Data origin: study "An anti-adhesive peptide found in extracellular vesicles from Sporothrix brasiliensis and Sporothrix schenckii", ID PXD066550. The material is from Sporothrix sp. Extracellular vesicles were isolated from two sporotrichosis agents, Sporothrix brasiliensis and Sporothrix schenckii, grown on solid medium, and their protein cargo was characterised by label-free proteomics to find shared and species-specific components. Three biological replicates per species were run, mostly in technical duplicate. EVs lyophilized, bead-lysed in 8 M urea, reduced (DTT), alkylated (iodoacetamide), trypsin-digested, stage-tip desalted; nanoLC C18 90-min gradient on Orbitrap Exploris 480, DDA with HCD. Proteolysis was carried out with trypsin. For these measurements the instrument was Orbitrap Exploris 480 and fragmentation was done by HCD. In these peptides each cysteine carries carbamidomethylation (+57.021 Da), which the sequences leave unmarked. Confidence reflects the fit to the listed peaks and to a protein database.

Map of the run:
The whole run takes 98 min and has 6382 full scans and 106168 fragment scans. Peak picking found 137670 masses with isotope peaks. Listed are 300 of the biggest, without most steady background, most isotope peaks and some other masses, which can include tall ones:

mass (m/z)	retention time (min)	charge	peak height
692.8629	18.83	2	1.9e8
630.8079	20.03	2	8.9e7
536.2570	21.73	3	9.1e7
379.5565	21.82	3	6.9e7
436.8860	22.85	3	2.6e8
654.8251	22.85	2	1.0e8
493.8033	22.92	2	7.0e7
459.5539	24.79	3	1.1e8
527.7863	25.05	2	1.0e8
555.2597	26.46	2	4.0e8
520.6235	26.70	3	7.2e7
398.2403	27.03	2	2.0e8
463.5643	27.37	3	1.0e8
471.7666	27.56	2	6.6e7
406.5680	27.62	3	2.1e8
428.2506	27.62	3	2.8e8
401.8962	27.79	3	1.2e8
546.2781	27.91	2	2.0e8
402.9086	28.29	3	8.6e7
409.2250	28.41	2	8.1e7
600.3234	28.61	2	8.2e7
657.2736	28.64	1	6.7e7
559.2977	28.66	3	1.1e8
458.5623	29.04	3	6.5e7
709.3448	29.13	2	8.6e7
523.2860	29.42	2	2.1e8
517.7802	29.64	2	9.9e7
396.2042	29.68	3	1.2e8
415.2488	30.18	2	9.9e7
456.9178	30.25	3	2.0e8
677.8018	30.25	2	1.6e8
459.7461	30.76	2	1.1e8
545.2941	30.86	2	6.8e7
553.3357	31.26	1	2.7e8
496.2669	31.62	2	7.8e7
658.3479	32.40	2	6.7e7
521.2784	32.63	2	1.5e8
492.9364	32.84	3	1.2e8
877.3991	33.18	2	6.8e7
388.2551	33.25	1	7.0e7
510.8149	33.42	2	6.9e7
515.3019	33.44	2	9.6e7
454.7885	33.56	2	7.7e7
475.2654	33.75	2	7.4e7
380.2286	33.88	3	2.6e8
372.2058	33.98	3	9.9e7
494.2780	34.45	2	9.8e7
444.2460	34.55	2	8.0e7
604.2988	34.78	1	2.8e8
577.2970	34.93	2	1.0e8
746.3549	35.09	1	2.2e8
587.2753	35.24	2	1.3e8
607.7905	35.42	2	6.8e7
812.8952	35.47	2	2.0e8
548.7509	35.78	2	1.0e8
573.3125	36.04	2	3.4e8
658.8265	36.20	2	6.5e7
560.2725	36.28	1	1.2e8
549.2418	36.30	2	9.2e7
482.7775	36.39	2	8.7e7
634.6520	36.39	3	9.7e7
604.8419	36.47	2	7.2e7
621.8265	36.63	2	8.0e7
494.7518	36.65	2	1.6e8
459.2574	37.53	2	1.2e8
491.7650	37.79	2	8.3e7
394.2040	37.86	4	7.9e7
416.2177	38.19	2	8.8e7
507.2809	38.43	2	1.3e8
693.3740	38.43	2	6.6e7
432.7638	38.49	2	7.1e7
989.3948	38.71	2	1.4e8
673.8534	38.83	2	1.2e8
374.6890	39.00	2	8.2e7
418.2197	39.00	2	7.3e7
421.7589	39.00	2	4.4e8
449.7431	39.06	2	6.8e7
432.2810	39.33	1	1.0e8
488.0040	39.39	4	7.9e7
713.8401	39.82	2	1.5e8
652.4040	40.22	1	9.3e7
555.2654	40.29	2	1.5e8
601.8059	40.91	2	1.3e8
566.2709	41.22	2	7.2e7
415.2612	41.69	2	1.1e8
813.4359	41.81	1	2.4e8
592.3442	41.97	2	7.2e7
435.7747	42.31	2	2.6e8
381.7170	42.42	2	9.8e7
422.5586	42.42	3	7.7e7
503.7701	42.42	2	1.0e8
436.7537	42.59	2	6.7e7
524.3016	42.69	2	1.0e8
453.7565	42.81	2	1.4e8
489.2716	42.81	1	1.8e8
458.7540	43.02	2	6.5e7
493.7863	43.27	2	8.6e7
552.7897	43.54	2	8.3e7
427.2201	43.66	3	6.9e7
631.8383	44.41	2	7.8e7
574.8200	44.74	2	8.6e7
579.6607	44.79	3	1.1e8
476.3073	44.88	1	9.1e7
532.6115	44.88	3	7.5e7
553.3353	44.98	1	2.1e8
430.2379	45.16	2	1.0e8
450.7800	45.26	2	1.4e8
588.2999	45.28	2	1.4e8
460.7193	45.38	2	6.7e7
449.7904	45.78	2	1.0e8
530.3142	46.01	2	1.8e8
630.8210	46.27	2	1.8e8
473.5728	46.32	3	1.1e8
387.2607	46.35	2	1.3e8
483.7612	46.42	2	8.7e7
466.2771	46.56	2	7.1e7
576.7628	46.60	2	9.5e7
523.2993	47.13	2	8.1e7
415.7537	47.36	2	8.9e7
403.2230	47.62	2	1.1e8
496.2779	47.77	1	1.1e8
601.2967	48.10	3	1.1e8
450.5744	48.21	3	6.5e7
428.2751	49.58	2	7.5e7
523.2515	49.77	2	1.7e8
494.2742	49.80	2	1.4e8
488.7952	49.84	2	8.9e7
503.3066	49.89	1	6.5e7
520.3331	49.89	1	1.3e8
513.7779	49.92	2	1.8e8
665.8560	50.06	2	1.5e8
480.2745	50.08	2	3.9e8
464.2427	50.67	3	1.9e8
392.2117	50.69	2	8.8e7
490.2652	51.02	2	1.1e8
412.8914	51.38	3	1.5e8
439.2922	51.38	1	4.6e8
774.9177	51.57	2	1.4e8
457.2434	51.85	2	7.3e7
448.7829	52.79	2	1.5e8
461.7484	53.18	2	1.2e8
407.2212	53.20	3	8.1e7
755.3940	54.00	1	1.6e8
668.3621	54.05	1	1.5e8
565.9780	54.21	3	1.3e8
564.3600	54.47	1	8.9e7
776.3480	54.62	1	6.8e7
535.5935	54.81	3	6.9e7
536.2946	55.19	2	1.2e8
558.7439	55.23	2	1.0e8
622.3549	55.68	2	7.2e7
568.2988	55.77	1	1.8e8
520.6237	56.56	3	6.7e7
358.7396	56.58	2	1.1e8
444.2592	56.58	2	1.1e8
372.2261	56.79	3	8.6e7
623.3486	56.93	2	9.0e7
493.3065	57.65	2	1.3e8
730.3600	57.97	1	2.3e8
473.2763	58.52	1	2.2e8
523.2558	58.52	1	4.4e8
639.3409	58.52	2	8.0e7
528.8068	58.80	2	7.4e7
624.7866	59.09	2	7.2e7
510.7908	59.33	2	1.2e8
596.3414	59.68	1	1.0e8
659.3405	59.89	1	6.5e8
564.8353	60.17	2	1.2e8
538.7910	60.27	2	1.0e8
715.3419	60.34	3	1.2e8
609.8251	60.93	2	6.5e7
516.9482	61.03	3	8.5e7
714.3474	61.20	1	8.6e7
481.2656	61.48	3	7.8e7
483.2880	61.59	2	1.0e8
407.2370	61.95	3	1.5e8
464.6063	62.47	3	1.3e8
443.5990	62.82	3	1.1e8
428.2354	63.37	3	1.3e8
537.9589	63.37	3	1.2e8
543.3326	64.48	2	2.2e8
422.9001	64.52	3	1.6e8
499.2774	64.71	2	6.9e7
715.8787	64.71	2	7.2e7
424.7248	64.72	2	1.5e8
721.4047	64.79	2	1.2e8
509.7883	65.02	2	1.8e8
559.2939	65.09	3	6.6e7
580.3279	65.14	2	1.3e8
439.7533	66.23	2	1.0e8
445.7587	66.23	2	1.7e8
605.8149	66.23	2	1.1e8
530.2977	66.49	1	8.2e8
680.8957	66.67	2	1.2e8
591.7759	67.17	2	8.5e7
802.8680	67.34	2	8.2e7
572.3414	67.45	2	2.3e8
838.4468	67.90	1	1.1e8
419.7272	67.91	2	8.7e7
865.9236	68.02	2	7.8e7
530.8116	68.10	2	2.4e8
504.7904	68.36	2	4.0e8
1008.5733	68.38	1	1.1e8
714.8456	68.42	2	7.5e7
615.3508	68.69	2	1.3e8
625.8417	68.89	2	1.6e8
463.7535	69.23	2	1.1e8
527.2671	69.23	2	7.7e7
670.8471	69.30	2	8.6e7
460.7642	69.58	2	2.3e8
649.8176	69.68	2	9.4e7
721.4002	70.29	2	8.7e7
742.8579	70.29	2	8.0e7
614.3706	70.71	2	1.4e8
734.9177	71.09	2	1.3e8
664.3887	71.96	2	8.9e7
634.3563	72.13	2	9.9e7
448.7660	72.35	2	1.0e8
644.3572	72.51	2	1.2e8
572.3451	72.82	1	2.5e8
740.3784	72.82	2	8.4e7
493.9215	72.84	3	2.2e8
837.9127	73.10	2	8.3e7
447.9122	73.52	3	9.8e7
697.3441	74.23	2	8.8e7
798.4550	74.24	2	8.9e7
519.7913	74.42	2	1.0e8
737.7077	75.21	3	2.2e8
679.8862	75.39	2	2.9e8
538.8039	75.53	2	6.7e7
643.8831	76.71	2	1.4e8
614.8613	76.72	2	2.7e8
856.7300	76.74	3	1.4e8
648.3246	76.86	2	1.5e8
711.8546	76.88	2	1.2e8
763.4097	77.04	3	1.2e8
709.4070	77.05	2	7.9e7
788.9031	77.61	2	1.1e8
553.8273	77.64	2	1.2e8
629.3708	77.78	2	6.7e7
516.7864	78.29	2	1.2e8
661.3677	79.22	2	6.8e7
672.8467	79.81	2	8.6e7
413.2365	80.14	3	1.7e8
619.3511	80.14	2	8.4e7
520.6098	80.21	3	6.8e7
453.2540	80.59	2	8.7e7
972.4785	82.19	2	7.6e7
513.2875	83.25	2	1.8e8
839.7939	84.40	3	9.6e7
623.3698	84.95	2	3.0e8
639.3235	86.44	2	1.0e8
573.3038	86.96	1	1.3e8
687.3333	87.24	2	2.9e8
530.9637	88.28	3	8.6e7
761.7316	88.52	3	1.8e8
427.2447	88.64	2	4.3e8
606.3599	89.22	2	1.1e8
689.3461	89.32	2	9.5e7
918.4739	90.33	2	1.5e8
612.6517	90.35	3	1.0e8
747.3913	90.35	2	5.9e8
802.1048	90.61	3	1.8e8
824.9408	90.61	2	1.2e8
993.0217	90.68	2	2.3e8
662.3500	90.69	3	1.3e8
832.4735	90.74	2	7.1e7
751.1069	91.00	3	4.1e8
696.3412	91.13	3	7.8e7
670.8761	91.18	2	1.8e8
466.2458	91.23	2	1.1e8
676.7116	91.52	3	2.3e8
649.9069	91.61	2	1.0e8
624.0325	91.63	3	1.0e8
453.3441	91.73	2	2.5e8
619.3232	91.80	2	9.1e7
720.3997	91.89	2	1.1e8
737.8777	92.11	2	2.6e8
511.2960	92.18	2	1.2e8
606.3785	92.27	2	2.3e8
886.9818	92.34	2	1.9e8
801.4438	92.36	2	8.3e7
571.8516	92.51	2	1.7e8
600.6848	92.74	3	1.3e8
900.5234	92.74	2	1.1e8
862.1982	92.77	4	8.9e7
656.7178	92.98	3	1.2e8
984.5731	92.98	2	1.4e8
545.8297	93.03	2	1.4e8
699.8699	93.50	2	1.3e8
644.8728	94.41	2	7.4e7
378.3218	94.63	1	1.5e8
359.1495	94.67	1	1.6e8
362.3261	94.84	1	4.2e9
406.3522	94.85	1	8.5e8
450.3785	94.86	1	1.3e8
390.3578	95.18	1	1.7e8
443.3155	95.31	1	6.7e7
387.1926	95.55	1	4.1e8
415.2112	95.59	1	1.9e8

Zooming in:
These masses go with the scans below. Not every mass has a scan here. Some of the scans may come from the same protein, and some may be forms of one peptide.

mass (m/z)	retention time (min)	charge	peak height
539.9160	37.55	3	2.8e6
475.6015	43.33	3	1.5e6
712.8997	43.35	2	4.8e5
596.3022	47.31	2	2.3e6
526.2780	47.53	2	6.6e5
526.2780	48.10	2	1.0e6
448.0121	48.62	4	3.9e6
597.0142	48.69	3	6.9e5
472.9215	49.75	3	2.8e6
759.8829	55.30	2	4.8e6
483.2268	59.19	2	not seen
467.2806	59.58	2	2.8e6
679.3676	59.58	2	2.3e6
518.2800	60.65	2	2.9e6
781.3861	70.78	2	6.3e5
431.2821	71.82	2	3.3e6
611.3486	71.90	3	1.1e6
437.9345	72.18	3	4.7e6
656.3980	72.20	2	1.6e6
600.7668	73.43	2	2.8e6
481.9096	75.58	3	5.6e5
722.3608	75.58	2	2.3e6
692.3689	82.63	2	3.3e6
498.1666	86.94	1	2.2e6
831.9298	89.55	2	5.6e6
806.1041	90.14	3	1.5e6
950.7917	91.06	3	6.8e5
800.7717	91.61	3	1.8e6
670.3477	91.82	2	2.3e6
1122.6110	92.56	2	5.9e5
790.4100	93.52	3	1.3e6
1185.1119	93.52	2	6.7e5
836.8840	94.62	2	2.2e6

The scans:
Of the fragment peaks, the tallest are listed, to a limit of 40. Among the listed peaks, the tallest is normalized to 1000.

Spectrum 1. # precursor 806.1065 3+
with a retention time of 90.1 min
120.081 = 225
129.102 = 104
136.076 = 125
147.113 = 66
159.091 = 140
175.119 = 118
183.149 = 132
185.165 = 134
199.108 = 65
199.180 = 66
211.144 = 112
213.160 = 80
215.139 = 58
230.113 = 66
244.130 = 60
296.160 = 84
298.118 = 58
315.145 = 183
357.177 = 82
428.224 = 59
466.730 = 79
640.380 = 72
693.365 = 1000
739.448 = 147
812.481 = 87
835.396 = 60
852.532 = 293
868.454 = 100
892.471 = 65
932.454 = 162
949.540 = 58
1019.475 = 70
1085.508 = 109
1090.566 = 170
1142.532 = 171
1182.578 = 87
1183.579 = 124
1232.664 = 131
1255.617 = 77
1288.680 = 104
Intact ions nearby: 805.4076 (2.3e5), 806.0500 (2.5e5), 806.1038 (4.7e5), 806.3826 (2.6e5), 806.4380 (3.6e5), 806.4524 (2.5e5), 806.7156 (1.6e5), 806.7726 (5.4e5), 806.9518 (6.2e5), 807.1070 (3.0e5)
Marked peaks:
m/z 120.08: b2-NH3++
m/z 129.10: y1-H2O
m/z 147.11: y1
m/z 357.18: internal-VEQ
m/z 428.22: b4
m/z 466.73: y9++
m/z 640.38: b6
m/z 739.45: b7
m/z 835.40: y8
m/z 852.53: b8
m/z 868.45: y9-CH4SO
m/z 932.45: y9
m/z 1019.48: y10
Interpretation: RVGDVIVLPITSFSPGVEQM(ox)GAK [good, 90%]

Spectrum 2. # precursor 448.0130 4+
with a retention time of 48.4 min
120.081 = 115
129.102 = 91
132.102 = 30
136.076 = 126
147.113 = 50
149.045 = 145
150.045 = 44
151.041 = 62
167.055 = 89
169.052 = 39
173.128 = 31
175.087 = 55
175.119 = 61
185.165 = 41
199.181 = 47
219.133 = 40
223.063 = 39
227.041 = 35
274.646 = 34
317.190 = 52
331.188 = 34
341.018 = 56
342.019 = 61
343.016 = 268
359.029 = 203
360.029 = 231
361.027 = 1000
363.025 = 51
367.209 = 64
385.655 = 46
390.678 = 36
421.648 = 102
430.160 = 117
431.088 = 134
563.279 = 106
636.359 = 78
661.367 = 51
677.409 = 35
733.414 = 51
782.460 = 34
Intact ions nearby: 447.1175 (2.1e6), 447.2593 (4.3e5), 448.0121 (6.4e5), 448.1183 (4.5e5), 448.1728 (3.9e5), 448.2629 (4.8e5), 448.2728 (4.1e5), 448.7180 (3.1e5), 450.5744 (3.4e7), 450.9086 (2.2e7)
Marked peaks:
m/z 136.08: immonium Y
m/z 175.12: y1
m/z 199.18: a2
m/z 367.21: y7++
m/z 636.36: y6
m/z 733.41: y7
Interpretation: ILVRPLYSNPPVHGAR [tentative, 60%]

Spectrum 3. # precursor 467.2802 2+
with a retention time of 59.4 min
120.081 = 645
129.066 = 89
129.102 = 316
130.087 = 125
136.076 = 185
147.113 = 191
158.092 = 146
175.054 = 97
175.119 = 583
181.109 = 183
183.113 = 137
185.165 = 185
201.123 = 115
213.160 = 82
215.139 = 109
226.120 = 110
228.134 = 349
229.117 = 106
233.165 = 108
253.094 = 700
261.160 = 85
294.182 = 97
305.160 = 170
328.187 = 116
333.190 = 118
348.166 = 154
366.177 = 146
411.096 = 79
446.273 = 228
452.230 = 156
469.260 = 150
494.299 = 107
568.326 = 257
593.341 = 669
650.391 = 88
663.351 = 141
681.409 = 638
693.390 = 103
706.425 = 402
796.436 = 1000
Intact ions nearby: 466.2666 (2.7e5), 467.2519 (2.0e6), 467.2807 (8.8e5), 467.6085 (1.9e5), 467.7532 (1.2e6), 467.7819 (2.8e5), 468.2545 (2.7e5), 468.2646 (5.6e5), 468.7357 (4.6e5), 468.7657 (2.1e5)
Marked peaks:
m/z 120.08: immonium F
m/z 129.07: b2
m/z 158.09: y1-NH3
m/z 175.12: y1
m/z 228.13: b3
m/z 333.19: y3
m/z 446.27: y4
m/z 593.34: y5
m/z 706.43: y6
Interpretation: GAVIFLASR [firm, 99%]
Probable co-eluting peptide: HDLVFFR, 2+, precursor 467.25. Ions: b2 253.09, b3 366.18, y3 469.26, y4 568.33, y5 681.41, y6 796.44

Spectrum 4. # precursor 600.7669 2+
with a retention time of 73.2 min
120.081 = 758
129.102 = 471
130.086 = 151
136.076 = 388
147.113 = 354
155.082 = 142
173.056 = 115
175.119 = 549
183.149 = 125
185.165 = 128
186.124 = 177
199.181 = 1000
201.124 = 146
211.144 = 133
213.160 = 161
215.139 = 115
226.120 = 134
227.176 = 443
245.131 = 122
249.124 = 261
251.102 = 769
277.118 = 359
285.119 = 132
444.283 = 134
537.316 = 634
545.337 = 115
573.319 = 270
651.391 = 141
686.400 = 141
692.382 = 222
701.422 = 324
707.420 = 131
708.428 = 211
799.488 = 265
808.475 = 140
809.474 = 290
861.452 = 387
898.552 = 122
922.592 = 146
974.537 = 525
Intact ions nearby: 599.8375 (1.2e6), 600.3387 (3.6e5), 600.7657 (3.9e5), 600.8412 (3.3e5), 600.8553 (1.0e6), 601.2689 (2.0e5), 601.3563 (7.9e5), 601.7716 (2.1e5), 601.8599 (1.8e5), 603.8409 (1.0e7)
Marked peaks:
m/z 120.08: immonium F
m/z 129.10: y1-H2O
m/z 130.09: y1-NH3
m/z 136.08: immonium Y
m/z 147.11: y1
m/z 251.10: a2
m/z 692.38: y6
Interpretation: DYDDPMAFVK [tentative, 55%]

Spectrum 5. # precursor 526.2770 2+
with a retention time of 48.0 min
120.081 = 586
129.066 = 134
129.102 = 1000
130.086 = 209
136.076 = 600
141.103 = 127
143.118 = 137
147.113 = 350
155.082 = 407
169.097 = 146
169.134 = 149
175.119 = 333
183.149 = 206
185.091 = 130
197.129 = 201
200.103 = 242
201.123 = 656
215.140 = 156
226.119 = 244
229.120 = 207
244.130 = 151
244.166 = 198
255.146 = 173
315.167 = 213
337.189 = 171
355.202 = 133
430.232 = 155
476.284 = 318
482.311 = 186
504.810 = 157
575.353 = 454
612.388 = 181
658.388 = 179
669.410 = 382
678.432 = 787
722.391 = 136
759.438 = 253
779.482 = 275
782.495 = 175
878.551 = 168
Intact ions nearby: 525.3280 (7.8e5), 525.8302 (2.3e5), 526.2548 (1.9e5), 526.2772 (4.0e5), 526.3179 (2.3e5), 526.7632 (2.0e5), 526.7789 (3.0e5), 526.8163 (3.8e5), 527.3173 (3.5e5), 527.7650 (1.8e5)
Marked peaks:
m/z 175.12: y1
m/z 201.12: a2
m/z 229.12: b2
m/z 476.28: y4
m/z 575.35: y5
m/z 658.39: y6-CH4SO
m/z 722.39: y6
m/z 759.44: y7-CH4SO
Interpretation: DLTM(ox)VTLSR [firm, 99%]

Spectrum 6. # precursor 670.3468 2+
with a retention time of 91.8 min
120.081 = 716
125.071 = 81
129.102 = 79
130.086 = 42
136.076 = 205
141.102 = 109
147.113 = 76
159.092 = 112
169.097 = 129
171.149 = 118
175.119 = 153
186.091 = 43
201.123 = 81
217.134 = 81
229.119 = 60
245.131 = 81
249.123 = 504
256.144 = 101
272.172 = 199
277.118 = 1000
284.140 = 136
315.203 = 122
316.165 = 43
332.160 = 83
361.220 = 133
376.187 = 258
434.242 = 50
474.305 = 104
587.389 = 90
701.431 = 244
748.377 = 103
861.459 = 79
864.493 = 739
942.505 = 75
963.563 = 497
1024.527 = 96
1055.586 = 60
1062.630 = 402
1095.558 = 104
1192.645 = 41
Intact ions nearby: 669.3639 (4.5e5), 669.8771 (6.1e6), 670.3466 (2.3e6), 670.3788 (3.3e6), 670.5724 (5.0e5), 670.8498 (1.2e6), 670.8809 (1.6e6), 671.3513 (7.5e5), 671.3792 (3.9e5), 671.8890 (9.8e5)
Marked peaks:
m/z 120.08: immonium F
m/z 129.10: y1-H2O
m/z 130.09: y1-NH3
m/z 136.08: immonium Y
m/z 147.11: y1
m/z 159.09: immonium W
m/z 217.13: a2
m/z 245.13: b2
m/z 316.17: b3
m/z 332.16: internal-PAY
m/z 434.24: y3
m/z 748.38: y5
m/z 861.46: y6
m/z 1024.53: y7
m/z 1095.56: y8
Interpretation: FPAYIWQTWK [firm, 99%]
Probable co-eluting peptide: FEVVYNLLSVR, 2+, precursor 669.88. Ions: y1 175.12, b2 277.12, y3 361.22, b3 376.19, y4 474.31, y5 587.39, y6 701.43, y7 864.49, y8 963.56, y9 1062.63

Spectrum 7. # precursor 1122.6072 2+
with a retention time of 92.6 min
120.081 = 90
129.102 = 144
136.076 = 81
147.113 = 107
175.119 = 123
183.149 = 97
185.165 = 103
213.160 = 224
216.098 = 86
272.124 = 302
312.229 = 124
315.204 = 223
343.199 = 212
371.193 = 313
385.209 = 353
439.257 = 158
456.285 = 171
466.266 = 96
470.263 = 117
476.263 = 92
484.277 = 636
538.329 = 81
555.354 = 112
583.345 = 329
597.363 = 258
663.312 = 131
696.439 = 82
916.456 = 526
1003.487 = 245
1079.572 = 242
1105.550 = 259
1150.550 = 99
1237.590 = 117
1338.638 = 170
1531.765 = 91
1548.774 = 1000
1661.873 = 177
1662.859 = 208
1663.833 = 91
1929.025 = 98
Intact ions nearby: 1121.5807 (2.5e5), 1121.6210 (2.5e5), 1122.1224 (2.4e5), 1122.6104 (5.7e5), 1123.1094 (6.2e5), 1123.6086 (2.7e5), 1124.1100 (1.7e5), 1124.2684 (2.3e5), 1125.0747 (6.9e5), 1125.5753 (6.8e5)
Marked peaks:
m/z 120.08: immonium F
m/z 129.10: a2
m/z 147.11: y1
m/z 185.17: internal-VI-CO
m/z 213.16: internal-VI
m/z 272.12: b3
m/z 312.23: internal-VIV
m/z 343.20: a4
m/z 371.19: b4
m/z 385.21: internal-GDVI
m/z 456.29: a5
m/z 466.27: b5-H2O
m/z 484.28: b5
m/z 555.35: a6
m/z 583.35: b6
m/z 663.31: y6
m/z 916.46: y9
m/z 1003.49: y10
m/z 1150.55: y11
m/z 1237.59: y12
m/z 1338.64: y13
m/z 1548.77: y15
Interpretation: VGDVIVLPITSFSPGVEQMGAK [firm, 99%]

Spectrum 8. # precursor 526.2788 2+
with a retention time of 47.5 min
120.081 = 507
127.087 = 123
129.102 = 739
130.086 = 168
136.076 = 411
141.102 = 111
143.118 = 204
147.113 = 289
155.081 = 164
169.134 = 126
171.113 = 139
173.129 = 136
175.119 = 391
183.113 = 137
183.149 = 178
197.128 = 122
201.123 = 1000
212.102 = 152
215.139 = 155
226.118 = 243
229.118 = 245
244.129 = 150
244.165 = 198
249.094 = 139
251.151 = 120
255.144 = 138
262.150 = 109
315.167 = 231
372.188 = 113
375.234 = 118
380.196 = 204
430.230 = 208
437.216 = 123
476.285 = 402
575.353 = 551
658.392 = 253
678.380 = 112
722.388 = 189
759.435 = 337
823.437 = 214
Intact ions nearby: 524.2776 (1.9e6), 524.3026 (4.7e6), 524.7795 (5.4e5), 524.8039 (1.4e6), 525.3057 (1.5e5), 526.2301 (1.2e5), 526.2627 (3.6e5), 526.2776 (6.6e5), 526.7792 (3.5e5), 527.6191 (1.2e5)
The same precursor as scan 5. The peaks in common include scan 5's b2, y1, y4, y5 and y6.
Marked peaks:
m/z 175.12: y1
m/z 201.12: a2
m/z 229.12: b2
m/z 262.15: y2
m/z 375.23: y3
m/z 476.29: y4
m/z 575.35: y5
m/z 658.39: y6-CH4SO
m/z 722.39: y6
m/z 759.44: y7-CH4SO
m/z 823.44: y7
Interpretation: DLTM(ox)VTLSR [firm, 99%]

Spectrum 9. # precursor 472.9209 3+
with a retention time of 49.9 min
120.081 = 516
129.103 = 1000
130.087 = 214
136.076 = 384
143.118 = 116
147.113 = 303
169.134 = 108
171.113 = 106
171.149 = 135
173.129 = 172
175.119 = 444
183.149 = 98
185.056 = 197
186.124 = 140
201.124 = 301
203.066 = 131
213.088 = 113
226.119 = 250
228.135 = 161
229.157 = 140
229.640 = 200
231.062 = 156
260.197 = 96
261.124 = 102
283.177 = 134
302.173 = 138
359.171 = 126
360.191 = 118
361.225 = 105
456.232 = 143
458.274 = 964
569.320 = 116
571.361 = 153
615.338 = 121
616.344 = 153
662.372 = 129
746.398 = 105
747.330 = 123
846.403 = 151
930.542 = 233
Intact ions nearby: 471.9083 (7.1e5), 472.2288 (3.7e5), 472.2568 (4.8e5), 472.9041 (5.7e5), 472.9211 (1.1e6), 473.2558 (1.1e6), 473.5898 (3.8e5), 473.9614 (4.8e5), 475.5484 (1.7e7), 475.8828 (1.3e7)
Marked peaks:
m/z 136.08: immonium Y
m/z 175.12: y1
m/z 203.07: a2
m/z 229.64: y4++
m/z 231.06: b2
m/z 283.18: internal-GKP
m/z 360.19: internal-PYV
m/z 361.23: y3
m/z 458.27: y4
m/z 571.36: y5
m/z 747.33: b7
m/z 846.40: b8
m/z 930.54: y8
Interpretation: DDAGKPYVLPSVR [firm, 99%]

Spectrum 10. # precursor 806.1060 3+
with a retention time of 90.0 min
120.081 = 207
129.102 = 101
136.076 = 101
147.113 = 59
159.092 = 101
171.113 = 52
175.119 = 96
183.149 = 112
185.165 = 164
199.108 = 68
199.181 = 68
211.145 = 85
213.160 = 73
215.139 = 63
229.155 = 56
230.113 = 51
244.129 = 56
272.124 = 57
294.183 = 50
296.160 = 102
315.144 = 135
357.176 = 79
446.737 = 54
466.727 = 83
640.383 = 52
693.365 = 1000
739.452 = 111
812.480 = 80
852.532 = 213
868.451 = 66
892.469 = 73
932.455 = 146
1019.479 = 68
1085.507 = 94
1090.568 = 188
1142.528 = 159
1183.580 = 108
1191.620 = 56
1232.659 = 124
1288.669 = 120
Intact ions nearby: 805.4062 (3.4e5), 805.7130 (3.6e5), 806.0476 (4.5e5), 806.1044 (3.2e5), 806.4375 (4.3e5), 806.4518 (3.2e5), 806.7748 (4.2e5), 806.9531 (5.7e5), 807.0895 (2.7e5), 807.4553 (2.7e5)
The same precursor as scan 1 and at about the same time. The peaks in common include that scan's b6, b7, b8, y1, y9, y9++ and y10.
Marked peaks:
m/z 120.08: b2-NH3++
m/z 129.10: y1-H2O
m/z 147.11: y1
m/z 466.73: y9++
m/z 640.38: b6
m/z 739.45: b7
m/z 852.53: b8
m/z 868.45: y9-CH4SO
m/z 932.46: y9
m/z 1019.48: y10
Interpretation: RVGDVIVLPITSFSPGVEQM(ox)GAK [good, 90%]

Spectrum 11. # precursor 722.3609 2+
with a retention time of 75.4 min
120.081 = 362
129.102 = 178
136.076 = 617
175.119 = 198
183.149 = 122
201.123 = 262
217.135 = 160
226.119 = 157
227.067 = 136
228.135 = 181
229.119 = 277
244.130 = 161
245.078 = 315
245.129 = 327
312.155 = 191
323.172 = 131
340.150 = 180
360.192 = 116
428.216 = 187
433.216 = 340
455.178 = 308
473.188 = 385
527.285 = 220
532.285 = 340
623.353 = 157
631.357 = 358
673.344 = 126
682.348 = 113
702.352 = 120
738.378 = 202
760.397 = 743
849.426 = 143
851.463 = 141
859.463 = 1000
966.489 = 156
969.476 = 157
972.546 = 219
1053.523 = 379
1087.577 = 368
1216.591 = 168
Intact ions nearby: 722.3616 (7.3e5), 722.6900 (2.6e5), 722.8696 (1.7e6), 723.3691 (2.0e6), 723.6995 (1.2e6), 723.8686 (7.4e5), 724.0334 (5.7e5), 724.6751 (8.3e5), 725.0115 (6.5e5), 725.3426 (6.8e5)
Marked peaks:
m/z 136.08: immonium Y
m/z 175.12: y1
m/z 228.14: b3
m/z 623.35: y5
m/z 738.38: y6
m/z 851.46: y7
m/z 966.49: y8
m/z 1053.52: y9
m/z 1216.59: y10
Interpretation: GGIYSDIDTYAIR [firm, 99%]

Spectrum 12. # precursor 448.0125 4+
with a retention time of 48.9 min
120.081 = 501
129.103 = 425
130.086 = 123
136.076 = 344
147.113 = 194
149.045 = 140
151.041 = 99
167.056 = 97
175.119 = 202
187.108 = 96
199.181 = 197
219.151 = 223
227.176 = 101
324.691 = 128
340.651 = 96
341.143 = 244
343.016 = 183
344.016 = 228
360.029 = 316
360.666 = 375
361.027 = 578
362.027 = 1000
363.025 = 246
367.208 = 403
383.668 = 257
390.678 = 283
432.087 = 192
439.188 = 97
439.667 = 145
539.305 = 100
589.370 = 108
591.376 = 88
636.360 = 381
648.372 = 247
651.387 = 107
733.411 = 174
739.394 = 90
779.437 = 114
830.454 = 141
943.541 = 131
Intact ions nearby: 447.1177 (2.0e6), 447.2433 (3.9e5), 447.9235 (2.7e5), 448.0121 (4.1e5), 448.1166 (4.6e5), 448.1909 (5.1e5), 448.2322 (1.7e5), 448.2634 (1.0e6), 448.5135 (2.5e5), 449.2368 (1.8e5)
Marked peaks:
m/z 136.08: immonium Y
m/z 175.12: y1
m/z 199.18: a2
m/z 227.18: b2
m/z 367.21: y7++
m/z 539.31: y5
m/z 636.36: y6
m/z 733.41: y7
Interpretation: ILVRPLYSNPPVHGAR [good, 90%]

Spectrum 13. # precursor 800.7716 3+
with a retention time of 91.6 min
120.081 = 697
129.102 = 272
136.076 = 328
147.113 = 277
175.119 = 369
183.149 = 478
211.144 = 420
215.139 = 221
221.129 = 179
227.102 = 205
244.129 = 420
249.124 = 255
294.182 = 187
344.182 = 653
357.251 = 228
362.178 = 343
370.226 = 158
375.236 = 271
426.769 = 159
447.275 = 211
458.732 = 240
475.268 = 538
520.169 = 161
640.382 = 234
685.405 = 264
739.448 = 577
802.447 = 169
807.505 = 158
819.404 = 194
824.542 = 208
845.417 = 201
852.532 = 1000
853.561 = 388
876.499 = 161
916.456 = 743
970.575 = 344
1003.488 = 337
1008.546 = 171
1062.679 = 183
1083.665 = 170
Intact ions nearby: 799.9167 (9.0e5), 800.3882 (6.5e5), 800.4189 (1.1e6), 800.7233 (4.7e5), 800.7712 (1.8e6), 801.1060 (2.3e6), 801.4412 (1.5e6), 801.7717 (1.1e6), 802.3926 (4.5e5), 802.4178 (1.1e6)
Compared with scan 10, the neutral mass is about 16.00 Da lighter. Shared peaks include that scan's b6, b7, b8 and y1. Shifted by that mass, divided by the ion's charge: that scan's y9 to 916.46, y9++ to 458.73, y10 to 1003.49.
Marked peaks:
m/z 120.08: b2-NH3++
m/z 129.10: y1-H2O
m/z 147.11: y1
m/z 370.23: b7++
m/z 426.77: b8++
m/z 458.73: y9++
m/z 640.38: b6
m/z 739.45: b7
m/z 819.40: y8
m/z 824.54: a8
m/z 852.53: b8
m/z 916.46: y9
m/z 1003.49: y10
Interpretation: RVGDVIVLPITSFSPGVEQMGAK [good, 90%]

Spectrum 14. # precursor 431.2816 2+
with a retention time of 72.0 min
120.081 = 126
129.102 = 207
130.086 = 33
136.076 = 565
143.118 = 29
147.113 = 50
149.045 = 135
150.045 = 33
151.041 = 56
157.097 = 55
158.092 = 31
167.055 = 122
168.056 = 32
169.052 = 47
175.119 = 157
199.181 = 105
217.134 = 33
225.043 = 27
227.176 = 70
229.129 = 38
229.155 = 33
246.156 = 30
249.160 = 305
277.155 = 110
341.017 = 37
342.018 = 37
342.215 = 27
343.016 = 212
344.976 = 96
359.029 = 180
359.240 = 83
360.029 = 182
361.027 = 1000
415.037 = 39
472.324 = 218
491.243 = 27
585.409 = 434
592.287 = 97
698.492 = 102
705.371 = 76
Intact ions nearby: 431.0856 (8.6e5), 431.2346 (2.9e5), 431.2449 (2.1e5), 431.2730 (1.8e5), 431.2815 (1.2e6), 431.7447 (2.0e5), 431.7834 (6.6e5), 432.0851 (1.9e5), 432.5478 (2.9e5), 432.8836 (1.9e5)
Marked peaks:
m/z 136.08: immonium Y
m/z 158.09: y1-NH3
m/z 175.12: y1
m/z 229.13: y2-NH3
m/z 246.16: y2
m/z 249.16: a2
m/z 277.16: b2
m/z 342.22: y3-NH3
m/z 359.24: y3
m/z 472.32: y4
m/z 585.41: y5
m/z 698.49: y6
Interpretation: YLILLAR [firm, 99%]

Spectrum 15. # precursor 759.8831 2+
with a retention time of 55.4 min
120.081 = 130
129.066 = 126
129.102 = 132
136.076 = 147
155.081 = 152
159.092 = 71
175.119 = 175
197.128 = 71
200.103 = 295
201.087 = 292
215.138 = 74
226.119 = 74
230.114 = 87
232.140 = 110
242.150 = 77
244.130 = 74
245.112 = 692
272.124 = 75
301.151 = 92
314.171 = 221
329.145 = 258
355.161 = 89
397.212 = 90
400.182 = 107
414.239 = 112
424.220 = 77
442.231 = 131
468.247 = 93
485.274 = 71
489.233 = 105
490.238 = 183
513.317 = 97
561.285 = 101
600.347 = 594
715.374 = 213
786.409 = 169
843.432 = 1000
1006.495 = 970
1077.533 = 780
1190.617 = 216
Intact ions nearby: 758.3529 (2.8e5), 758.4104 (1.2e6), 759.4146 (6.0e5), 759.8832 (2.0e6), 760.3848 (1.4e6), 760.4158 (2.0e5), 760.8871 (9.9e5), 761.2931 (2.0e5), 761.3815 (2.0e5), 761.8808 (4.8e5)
Marked peaks:
m/z 129.07: b2
m/z 136.08: immonium Y
m/z 175.12: y1
m/z 200.10: b3
m/z 201.09: internal-AE
m/z 232.14: y2
m/z 242.15: internal-ALG
m/z 272.12: internal-AAE
m/z 301.15: a4
m/z 314.17: internal-AEL
m/z 329.15: b4
m/z 424.22: b5-H2O
m/z 442.23: b5
m/z 513.32: y5
m/z 600.35: y6
m/z 715.37: y7
m/z 786.41: y8
m/z 843.43: y9
m/z 1006.50: y10
m/z 1077.53: y11
m/z 1190.62: y12
Interpretation: GAAELAYGADSPALGR [firm, 99%]

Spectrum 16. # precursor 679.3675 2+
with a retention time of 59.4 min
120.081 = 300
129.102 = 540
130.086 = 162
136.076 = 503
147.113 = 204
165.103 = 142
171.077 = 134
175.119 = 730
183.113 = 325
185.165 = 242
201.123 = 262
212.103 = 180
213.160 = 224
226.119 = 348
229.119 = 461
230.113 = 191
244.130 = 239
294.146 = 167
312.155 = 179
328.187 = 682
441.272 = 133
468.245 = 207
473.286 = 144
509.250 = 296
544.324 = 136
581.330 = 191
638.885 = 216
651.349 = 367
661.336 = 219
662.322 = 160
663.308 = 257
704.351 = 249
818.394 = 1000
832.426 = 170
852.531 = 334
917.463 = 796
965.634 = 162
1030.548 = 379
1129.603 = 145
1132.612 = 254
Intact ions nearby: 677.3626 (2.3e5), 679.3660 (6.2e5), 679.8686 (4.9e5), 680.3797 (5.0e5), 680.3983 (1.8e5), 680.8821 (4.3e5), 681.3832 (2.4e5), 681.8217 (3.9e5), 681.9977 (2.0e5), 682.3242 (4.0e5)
Marked peaks:
m/z 175.12: y1
m/z 185.17: internal-VL-CO
m/z 201.12: a2
m/z 213.16: internal-VL
m/z 229.12: b2
m/z 328.19: b3
m/z 441.27: b4
m/z 473.29: y4
m/z 544.32: y5
m/z 704.35: y6
m/z 818.39: y7
m/z 917.46: y8
m/z 1030.55: y9
Interpretation: IDVLVNCAGIQR [firm, 99%]

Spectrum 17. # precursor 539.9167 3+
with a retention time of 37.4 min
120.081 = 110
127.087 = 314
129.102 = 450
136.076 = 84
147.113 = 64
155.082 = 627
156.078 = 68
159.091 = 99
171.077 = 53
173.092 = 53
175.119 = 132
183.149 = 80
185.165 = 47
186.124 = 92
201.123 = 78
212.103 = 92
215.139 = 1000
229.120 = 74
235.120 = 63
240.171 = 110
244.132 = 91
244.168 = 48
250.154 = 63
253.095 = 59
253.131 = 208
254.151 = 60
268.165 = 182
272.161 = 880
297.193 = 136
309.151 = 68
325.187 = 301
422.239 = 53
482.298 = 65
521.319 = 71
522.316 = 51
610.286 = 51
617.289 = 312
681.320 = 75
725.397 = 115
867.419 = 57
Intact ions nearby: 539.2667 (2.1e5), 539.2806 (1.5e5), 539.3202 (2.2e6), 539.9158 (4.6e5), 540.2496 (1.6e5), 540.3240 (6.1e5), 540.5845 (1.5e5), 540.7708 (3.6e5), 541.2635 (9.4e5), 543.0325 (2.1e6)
Marked peaks:
m/z 120.08: immonium F
m/z 159.09: immonium W
m/z 175.12: y1
m/z 253.10: b2
m/z 309.15: y5++
m/z 617.29: y5
Interpretation: HDFEGTWKPESER [tentative, 45%]

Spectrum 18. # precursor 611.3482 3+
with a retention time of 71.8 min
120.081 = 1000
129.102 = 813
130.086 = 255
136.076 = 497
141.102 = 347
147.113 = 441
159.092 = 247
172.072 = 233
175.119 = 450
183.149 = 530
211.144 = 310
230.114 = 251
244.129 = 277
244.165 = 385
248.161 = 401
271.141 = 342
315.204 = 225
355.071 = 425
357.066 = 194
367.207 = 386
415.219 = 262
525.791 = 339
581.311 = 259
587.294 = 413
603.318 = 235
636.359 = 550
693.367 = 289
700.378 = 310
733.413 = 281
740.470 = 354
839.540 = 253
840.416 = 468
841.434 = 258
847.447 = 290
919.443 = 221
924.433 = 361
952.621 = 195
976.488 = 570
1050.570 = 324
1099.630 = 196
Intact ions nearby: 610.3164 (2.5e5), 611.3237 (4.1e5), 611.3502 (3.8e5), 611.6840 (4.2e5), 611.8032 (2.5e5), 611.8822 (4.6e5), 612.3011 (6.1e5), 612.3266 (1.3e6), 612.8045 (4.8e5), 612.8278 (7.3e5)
Marked peaks:
m/z 129.10: a1
m/z 136.08: immonium Y
m/z 175.12: y1
m/z 367.21: y7++
m/z 636.36: y6
m/z 733.41: y7
m/z 847.45: y8
m/z 1099.63: b9
Interpretation: (carb)-ILVRPLYSNPPVHGAR [speculative, 30%]

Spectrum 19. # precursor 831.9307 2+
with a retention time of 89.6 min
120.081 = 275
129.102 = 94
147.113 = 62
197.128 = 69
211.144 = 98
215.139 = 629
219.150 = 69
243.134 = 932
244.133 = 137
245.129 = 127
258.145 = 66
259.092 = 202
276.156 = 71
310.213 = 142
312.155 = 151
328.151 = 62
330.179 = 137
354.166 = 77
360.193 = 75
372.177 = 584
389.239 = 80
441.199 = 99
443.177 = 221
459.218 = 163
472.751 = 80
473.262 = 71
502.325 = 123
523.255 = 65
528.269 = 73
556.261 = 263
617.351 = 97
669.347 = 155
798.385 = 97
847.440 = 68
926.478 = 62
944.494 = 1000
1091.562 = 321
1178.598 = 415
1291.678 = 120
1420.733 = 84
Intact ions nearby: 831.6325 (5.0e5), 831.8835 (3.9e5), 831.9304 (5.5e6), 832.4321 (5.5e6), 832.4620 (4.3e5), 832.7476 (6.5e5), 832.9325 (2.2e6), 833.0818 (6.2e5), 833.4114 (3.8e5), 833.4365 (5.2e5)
Marked peaks:
m/z 120.08: immonium F
m/z 129.10: y1-H2O
m/z 147.11: y1
m/z 215.14: a2
m/z 243.13: b2
m/z 245.13: internal-FP
m/z 258.15: y2-H2O
m/z 259.09: internal-EE
m/z 276.16: y2
m/z 328.15: internal-PTE
m/z 354.17: b3-H2O
m/z 372.18: b3
m/z 389.24: y3
m/z 443.18: internal-PTED
m/z 472.75: y8++
m/z 502.33: y4
m/z 556.26: internal-PTEDL
m/z 617.35: y5
m/z 669.35: internal-PTEDLI
m/z 847.44: y7
m/z 926.48: y8-H2O
m/z 944.49: y8
m/z 1091.56: y9
m/z 1178.60: y10
m/z 1291.68: y11
m/z 1420.73: y12
Interpretation: LEELSFPTEDLIEK [firm, 99%]

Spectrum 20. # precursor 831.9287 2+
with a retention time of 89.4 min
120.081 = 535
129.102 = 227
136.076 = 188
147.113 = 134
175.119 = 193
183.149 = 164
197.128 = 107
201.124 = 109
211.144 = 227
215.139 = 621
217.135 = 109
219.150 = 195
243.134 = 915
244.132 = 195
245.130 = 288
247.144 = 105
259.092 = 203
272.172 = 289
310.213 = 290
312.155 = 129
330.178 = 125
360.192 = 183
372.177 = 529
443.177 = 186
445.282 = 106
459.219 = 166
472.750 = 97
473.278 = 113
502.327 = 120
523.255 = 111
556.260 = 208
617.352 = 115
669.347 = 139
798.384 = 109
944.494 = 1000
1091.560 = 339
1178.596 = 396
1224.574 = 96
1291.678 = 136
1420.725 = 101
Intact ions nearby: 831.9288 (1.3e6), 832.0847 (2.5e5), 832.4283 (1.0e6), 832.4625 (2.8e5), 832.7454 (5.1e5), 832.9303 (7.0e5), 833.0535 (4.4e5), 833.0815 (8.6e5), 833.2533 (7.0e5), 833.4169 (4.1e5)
Same precursor as scan 19 and at about the same time. Shared peaks include that scan's y4, y5, y8, y8++, y9, y10, y11 and y12.
Marked peaks:
m/z 120.08: immonium F
m/z 129.10: y1-H2O
m/z 147.11: y1
m/z 201.12: internal-LS
m/z 215.14: a2
m/z 217.14: internal-FP-CO
m/z 243.13: b2
m/z 245.13: internal-FP
m/z 259.09: internal-EE
m/z 372.18: b3
m/z 443.18: internal-PTED
m/z 472.75: y8++
m/z 502.33: y4
m/z 556.26: internal-PTEDL
m/z 617.35: y5
m/z 669.35: internal-PTEDLI
m/z 944.49: y8
m/z 1091.56: y9
m/z 1178.60: y10
m/z 1291.68: y11
m/z 1420.73: y12
Interpretation: LEELSFPTEDLIEK [firm, 99%]

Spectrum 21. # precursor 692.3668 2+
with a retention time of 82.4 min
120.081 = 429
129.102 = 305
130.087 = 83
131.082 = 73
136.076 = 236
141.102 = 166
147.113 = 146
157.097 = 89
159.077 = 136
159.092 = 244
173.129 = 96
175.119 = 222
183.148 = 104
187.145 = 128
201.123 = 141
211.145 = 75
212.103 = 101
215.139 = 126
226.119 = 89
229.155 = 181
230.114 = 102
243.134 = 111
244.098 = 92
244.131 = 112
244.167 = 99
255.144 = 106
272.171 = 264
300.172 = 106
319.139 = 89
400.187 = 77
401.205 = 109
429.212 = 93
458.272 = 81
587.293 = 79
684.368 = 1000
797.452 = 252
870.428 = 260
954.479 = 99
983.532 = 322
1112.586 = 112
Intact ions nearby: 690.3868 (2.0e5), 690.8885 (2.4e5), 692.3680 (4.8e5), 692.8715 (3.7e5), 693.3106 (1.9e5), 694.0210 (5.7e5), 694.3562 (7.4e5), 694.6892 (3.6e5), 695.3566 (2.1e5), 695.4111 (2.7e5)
Marked peaks: no assignments
Interpretation: unknown

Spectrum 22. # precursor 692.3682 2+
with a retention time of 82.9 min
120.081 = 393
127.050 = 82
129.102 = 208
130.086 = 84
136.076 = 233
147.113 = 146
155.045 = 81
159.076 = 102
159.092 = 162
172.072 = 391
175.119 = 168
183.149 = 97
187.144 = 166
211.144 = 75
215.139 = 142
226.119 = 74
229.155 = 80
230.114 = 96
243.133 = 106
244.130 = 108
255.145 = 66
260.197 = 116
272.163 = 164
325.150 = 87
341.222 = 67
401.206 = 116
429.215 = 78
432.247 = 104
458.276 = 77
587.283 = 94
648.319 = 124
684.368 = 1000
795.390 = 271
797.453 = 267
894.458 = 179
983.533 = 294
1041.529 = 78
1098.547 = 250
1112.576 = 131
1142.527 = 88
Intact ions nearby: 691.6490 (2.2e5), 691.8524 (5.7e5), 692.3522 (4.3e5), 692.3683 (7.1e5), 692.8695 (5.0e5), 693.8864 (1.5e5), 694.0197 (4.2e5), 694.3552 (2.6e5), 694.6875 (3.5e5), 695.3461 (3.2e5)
Marked peaks: no assignments
Interpretation: unknown

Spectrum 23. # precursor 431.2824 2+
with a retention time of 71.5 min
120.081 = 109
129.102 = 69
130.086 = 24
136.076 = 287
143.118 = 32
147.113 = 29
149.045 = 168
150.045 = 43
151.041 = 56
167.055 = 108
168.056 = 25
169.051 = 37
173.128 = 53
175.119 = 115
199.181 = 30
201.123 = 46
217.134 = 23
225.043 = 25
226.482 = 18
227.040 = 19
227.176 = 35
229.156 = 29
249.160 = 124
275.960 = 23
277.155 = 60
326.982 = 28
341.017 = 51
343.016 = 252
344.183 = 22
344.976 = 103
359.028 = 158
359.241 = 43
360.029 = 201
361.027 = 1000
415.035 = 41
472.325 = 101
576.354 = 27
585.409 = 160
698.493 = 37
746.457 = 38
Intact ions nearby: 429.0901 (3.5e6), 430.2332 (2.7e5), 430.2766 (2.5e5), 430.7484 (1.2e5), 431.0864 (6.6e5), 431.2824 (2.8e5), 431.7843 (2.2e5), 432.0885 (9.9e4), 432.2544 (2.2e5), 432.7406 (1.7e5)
Same precursor as scan 14. Shared peaks include scan 14's b2, y1, y3, y4, y5 and y6.
Marked peaks:
m/z 136.08: immonium Y
m/z 175.12: y1
m/z 249.16: a2
m/z 277.16: b2
m/z 359.24: y3
m/z 472.33: y4
m/z 585.41: y5
m/z 698.49: y6
Interpretation: YLILLAR [firm, 99%]

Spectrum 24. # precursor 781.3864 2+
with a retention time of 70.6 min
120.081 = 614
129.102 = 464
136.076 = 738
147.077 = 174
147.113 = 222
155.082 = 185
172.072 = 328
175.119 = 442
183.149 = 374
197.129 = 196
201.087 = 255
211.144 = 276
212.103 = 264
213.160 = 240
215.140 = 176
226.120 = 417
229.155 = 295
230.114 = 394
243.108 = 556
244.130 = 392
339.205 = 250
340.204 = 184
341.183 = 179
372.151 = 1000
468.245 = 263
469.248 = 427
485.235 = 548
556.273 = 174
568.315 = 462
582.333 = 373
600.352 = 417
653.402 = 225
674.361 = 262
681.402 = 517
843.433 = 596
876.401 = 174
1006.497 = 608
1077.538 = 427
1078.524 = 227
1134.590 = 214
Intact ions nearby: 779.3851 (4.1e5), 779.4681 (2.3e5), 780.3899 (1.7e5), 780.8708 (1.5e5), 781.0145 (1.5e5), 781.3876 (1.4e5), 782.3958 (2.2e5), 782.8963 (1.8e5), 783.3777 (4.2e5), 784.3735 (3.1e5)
Compared with scan 15, this peptide measures about 43.01 Da heavier. Shared peaks include scan 15's y1, y6, y9, y10 and y11. Shifted by that mass: that scan's b2 to 172.07, b3 to 243.11, b4 to 372.15, b5 to 485.24.
Marked peaks:
m/z 136.08: immonium Y
m/z 172.07: b2
m/z 175.12: y1
m/z 201.09: internal-AE
m/z 243.11: b3
m/z 339.21: internal-PALG
m/z 372.15: b4
m/z 485.24: b5
m/z 556.27: b6
m/z 582.33: y6-H2O
m/z 600.35: y6
m/z 843.43: y9
m/z 1006.50: y10
m/z 1077.54: y11
Interpretation: (carb)-GAAELAYGADSPALGR [good, 90%]

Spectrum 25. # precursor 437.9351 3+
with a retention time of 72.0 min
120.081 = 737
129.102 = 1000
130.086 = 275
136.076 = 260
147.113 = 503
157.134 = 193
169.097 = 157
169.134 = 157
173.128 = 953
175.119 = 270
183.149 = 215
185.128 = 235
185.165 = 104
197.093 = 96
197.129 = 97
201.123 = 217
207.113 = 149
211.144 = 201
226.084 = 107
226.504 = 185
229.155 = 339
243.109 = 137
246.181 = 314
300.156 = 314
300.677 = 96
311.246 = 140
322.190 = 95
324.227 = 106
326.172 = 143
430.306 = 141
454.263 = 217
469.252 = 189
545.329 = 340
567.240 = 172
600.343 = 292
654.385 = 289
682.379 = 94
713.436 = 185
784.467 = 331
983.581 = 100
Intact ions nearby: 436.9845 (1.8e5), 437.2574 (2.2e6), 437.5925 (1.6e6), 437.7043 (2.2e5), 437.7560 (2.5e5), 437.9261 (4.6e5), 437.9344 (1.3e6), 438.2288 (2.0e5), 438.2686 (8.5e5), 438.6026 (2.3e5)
Marked peaks:
m/z 129.10: y1-H2O
m/z 130.09: y1-NH3
m/z 147.11: y1
m/z 173.13: a2
m/z 201.12: b2
m/z 229.16: y2-NH3
m/z 246.18: y2
m/z 300.16: internal-IDA
m/z 326.17: internal-PLD
m/z 430.31: y4
m/z 454.26: internal-KPLD
m/z 545.33: y5
m/z 654.39: b6
m/z 983.58: y9
Interpretation: SIKPLDIDAIVK [firm, 99%]

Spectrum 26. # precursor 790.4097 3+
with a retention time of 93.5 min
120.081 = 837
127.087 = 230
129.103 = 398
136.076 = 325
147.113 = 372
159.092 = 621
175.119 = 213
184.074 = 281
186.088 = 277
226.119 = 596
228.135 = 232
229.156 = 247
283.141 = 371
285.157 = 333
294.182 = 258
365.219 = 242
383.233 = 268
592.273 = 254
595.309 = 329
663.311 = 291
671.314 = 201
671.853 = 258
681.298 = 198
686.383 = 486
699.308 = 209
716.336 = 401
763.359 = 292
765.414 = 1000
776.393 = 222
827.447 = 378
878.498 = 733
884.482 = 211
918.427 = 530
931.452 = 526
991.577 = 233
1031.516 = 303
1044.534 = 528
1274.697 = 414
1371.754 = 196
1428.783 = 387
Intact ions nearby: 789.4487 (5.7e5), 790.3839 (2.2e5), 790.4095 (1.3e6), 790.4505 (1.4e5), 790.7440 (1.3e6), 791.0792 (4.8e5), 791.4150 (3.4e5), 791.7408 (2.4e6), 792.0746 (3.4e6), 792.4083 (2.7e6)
Marked peaks:
m/z 120.08: immonium F
m/z 129.10: y1-H2O
m/z 147.11: y1
m/z 159.09: immonium W
m/z 186.09: internal-AN
m/z 226.12: internal-PQ
m/z 283.14: internal-PQG
m/z 285.16: internal-ANV
m/z 294.18: y2
m/z 365.22: y3
m/z 592.27: internal-PQGPPD
m/z 595.31: y5
m/z 686.38: y13++
m/z 699.31: b7-NH3
m/z 716.34: b7
m/z 765.41: y7
m/z 827.45: y16++
m/z 878.50: y8
m/z 991.58: y9
m/z 1274.70: y12
m/z 1371.75: y13
m/z 1428.78: y14
Interpretation: ASSWANVPQGPPDAILGITEAFK [firm, 99%]

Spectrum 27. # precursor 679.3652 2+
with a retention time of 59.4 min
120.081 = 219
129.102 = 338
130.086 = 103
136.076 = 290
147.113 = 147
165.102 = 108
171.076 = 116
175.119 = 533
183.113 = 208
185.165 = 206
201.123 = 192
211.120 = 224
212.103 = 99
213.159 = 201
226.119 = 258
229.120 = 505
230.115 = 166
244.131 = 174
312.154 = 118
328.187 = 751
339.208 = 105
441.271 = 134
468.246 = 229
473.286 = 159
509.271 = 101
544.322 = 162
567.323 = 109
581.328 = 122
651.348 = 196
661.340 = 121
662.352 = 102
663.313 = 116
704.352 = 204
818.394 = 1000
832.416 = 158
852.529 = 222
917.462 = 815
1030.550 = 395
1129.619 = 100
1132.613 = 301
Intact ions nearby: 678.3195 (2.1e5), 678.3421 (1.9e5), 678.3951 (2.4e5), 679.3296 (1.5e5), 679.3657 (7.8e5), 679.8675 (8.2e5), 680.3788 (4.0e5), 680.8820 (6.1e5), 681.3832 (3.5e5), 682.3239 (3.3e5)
The same precursor as scan 16 and at about the same time. The peaks in common include scan 16's b4, y1, y4, y5, y6, y7, y8 and y9.
Marked peaks:
m/z 175.12: y1
m/z 185.17: internal-VL-CO
m/z 201.12: a2
m/z 213.16: internal-VL
m/z 229.12: b2
m/z 328.19: b3
m/z 441.27: b4
m/z 473.29: y4
m/z 544.32: y5
m/z 704.35: y6
m/z 818.39: y7
m/z 917.46: y8
m/z 1030.55: y9
m/z 1129.62: y10
Interpretation: IDVLVNCAGIQR [firm, 99%]

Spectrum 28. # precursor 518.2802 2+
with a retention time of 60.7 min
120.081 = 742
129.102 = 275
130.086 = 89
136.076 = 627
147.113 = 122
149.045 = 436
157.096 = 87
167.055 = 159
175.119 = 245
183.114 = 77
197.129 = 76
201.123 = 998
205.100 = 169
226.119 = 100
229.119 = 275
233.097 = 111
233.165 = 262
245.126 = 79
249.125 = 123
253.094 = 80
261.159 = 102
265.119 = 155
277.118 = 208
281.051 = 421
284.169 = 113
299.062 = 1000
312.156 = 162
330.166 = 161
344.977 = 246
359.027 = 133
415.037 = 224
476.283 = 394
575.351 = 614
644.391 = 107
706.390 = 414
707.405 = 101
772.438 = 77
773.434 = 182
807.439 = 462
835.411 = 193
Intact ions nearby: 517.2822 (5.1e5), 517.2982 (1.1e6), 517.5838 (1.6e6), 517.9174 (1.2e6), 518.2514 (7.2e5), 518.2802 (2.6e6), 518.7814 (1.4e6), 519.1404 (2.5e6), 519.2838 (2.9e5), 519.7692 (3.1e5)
Against scan 5, the neutral mass is about 15.99 Da lighter. The peaks in common include scan 5's b2, y1, y4 and y5. Shifted by that mass: scan 5's y6 to 706.39.
Marked peaks:
m/z 175.12: y1
m/z 201.12: a2
m/z 229.12: b2
m/z 245.13: y2-NH3
m/z 312.16: b3-H2O
m/z 330.17: b3
m/z 476.28: y4
m/z 575.35: y5
m/z 706.39: y6
m/z 807.44: y7
Interpretation: DLTMVTLSR [firm, 99%]

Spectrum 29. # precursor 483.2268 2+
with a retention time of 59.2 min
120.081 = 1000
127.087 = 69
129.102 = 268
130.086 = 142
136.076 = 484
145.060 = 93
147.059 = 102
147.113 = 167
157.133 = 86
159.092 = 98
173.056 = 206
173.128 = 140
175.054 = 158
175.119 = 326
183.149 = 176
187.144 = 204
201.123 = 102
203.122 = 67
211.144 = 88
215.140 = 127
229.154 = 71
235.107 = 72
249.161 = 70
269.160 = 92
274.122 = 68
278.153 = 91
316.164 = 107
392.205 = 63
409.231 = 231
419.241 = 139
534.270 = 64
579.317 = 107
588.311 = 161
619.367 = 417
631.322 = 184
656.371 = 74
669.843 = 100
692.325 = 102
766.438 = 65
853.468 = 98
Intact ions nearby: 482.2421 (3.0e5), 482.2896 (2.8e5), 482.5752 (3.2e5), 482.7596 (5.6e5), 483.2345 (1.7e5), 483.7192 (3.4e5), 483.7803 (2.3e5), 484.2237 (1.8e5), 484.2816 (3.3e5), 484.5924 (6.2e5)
Marked peaks: no assignments
Interpretation: no reliable match

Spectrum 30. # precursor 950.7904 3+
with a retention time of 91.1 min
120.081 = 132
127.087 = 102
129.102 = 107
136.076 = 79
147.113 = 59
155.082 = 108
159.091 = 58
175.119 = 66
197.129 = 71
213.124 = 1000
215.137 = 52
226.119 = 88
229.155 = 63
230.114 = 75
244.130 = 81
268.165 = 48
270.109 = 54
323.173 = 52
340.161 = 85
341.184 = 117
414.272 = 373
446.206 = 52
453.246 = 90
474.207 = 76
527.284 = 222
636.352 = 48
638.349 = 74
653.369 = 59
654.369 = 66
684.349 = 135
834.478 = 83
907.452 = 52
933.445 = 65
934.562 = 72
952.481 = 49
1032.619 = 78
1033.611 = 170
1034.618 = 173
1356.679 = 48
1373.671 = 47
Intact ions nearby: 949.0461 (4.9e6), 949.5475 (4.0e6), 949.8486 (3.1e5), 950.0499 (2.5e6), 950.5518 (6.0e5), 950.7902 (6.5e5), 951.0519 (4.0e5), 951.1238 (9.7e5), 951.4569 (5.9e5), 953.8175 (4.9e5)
Marked peaks:
m/z 120.08: immonium F
m/z 127.09: a2
m/z 129.10: y1-H2O
m/z 136.08: immonium Y
m/z 147.11: y1
m/z 155.08: b2
m/z 159.09: immonium W
m/z 268.17: internal-IPG
m/z 270.11: b3
m/z 414.27: y4
m/z 834.48: y8
Interpretation: GPN(deam)GFAAGVAAQHSQDYSAWYGSIPGLK [tentative, 60%]

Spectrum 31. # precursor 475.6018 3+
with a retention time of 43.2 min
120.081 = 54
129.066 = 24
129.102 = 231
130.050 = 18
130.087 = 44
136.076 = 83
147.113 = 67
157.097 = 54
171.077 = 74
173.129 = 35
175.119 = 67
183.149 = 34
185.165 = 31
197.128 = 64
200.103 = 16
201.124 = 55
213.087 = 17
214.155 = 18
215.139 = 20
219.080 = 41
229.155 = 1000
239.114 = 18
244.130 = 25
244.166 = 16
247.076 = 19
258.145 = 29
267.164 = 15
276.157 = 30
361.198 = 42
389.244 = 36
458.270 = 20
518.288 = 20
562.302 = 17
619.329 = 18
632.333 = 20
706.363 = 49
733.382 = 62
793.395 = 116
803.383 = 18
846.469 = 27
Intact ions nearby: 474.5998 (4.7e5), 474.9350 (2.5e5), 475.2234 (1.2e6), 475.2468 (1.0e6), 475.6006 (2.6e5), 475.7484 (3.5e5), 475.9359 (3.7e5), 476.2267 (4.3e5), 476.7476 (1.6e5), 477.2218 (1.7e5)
Marked peaks:
m/z 175.12: y1
m/z 214.16: a2
m/z 389.24: y3
m/z 518.29: y4
m/z 562.30: b5-NH3
m/z 632.33: y5
m/z 733.38: y6
m/z 846.47: y7
Interpretation: QIVTHITNETLR [good, 90%]

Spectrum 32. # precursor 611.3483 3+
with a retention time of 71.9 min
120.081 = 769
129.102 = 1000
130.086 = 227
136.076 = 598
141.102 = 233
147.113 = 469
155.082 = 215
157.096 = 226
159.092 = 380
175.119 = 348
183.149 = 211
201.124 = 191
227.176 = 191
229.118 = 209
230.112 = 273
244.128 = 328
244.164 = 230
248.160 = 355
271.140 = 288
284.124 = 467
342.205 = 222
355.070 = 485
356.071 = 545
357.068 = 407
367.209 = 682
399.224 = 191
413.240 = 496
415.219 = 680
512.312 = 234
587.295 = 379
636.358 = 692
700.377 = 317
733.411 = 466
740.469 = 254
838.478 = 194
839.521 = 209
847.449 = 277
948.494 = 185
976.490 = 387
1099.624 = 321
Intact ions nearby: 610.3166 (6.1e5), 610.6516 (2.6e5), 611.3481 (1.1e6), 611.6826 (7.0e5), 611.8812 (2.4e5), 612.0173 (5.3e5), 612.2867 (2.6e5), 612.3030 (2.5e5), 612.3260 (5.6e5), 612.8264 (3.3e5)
Marked peaks:
m/z 129.10: a1
m/z 136.08: immonium Y
m/z 157.10: b1
m/z 175.12: y1
m/z 367.21: y7++
m/z 636.36: y6
m/z 733.41: y7
m/z 838.48: y15++
m/z 847.45: y8
m/z 1099.62: b9
Interpretation: (carb)-ILVRPLYSNPPVHGAR [speculative, 35%]

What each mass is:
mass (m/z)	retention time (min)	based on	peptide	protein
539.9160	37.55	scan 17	HDFEGTWKPESER (only a guess)	och1, if the peptide is right
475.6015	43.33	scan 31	QIVTHITNETLR	och1
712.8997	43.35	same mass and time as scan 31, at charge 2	QIVTHITNETLR	och1
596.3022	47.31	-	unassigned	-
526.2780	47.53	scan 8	DLTM(ox)VTLSR	PDB1
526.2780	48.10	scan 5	DLTM(ox)VTLSR	PDB1
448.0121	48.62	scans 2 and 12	ILVRPLYSNPPVHGAR	a variant or close relative of AAT1
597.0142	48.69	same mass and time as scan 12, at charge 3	ILVRPLYSNPPVHGAR	a variant or close relative of AAT1
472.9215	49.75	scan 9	DDAGKPYVLPSVR	AAT1
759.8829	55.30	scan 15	GAAELAYGADSPALGR	a variant or close relative of AAT1
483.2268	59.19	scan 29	unassigned	-
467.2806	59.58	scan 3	GAVIFLASR	Ketoreductase domain-containing protein (A0ABP0DNF7)
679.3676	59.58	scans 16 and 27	IDVLVNCAGIQR	Ketoreductase domain-containing protein (A0ABP0DNF7)
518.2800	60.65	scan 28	DLTMVTLSR	PDB1
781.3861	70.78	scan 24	(carb)-GAAELAYGADSPALGR	a variant or close relative of AAT1
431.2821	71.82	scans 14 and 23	YLILLAR	och1
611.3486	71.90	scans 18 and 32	(carb)-ILVRPLYSNPPVHGAR (only a guess)	a variant or close relative of AAT1, if the peptide is right
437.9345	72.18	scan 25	SIKPLDIDAIVK	PDB1
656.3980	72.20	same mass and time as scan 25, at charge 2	SIKPLDIDAIVK	PDB1
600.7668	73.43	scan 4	DYDDPMAFVK (uncertain)	och1, if the peptide is right
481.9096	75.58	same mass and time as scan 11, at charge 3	GGIYSDIDTYAIR	och1
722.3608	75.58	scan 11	GGIYSDIDTYAIR	och1
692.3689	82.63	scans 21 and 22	unassigned	-
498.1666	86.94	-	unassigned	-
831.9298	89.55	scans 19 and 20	LEELSFPTEDLIEK	PDB1
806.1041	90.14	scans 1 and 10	RVGDVIVLPITSFSPGVEQM(ox)GAK	och1
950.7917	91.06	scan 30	GPN(deam)GFAAGVAAQHSQDYSAWYGSIPGLK (uncertain)	PDB1, if the peptide is right
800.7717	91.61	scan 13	RVGDVIVLPITSFSPGVEQMGAK	och1
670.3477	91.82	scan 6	FPAYIWQTWK	och1
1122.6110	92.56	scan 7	VGDVIVLPITSFSPGVEQMGAK	och1
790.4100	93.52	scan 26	ASSWANVPQGPPDAILGITEAFK	AAT1
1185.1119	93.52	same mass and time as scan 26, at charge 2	ASSWANVPQGPPDAILGITEAFK	AAT1
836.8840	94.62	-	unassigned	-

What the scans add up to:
- Scans 1, 6, 7, 10, 11, 13, 14, 23 and 31: 6 peptides of Alpha-1,6-mannosyltransferase Och1 (och1, A0ABP0CEG0, Sporothrix eucalyptigena). These scans cover residues 115-124, 191-210, 266-277 and 337-359 of its 389 residues. Scans 4 and 17 may belong here too.
- Scans 3, 16 and 27: 2 peptides of Ketoreductase domain-containing protein (SEPCBS57363_003124, A0ABP0DNF7, Sporothrix epigloea). These scans cover residues 86-97 and 232-240 of its 259 residues.
- Scans 5, 8, 19, 20, 25 and 28: 3 peptides of Pyruvate dehydrogenase E1 component subunit beta (PDB1, A0ABP0D533, Sporothrix eucalyptigena). These scans cover residues 269-277, 304-315 and 371-384 of its 392 residues. Scan 30 may belong here too.
- Scans 9, 12, 15, 24 and 26: 4 peptides of Aspartate aminotransferase (AAT1, A0ABP0D835, Sporothrix epigloea) or of its close relatives. Scans 2, 18 and 32 may belong here too.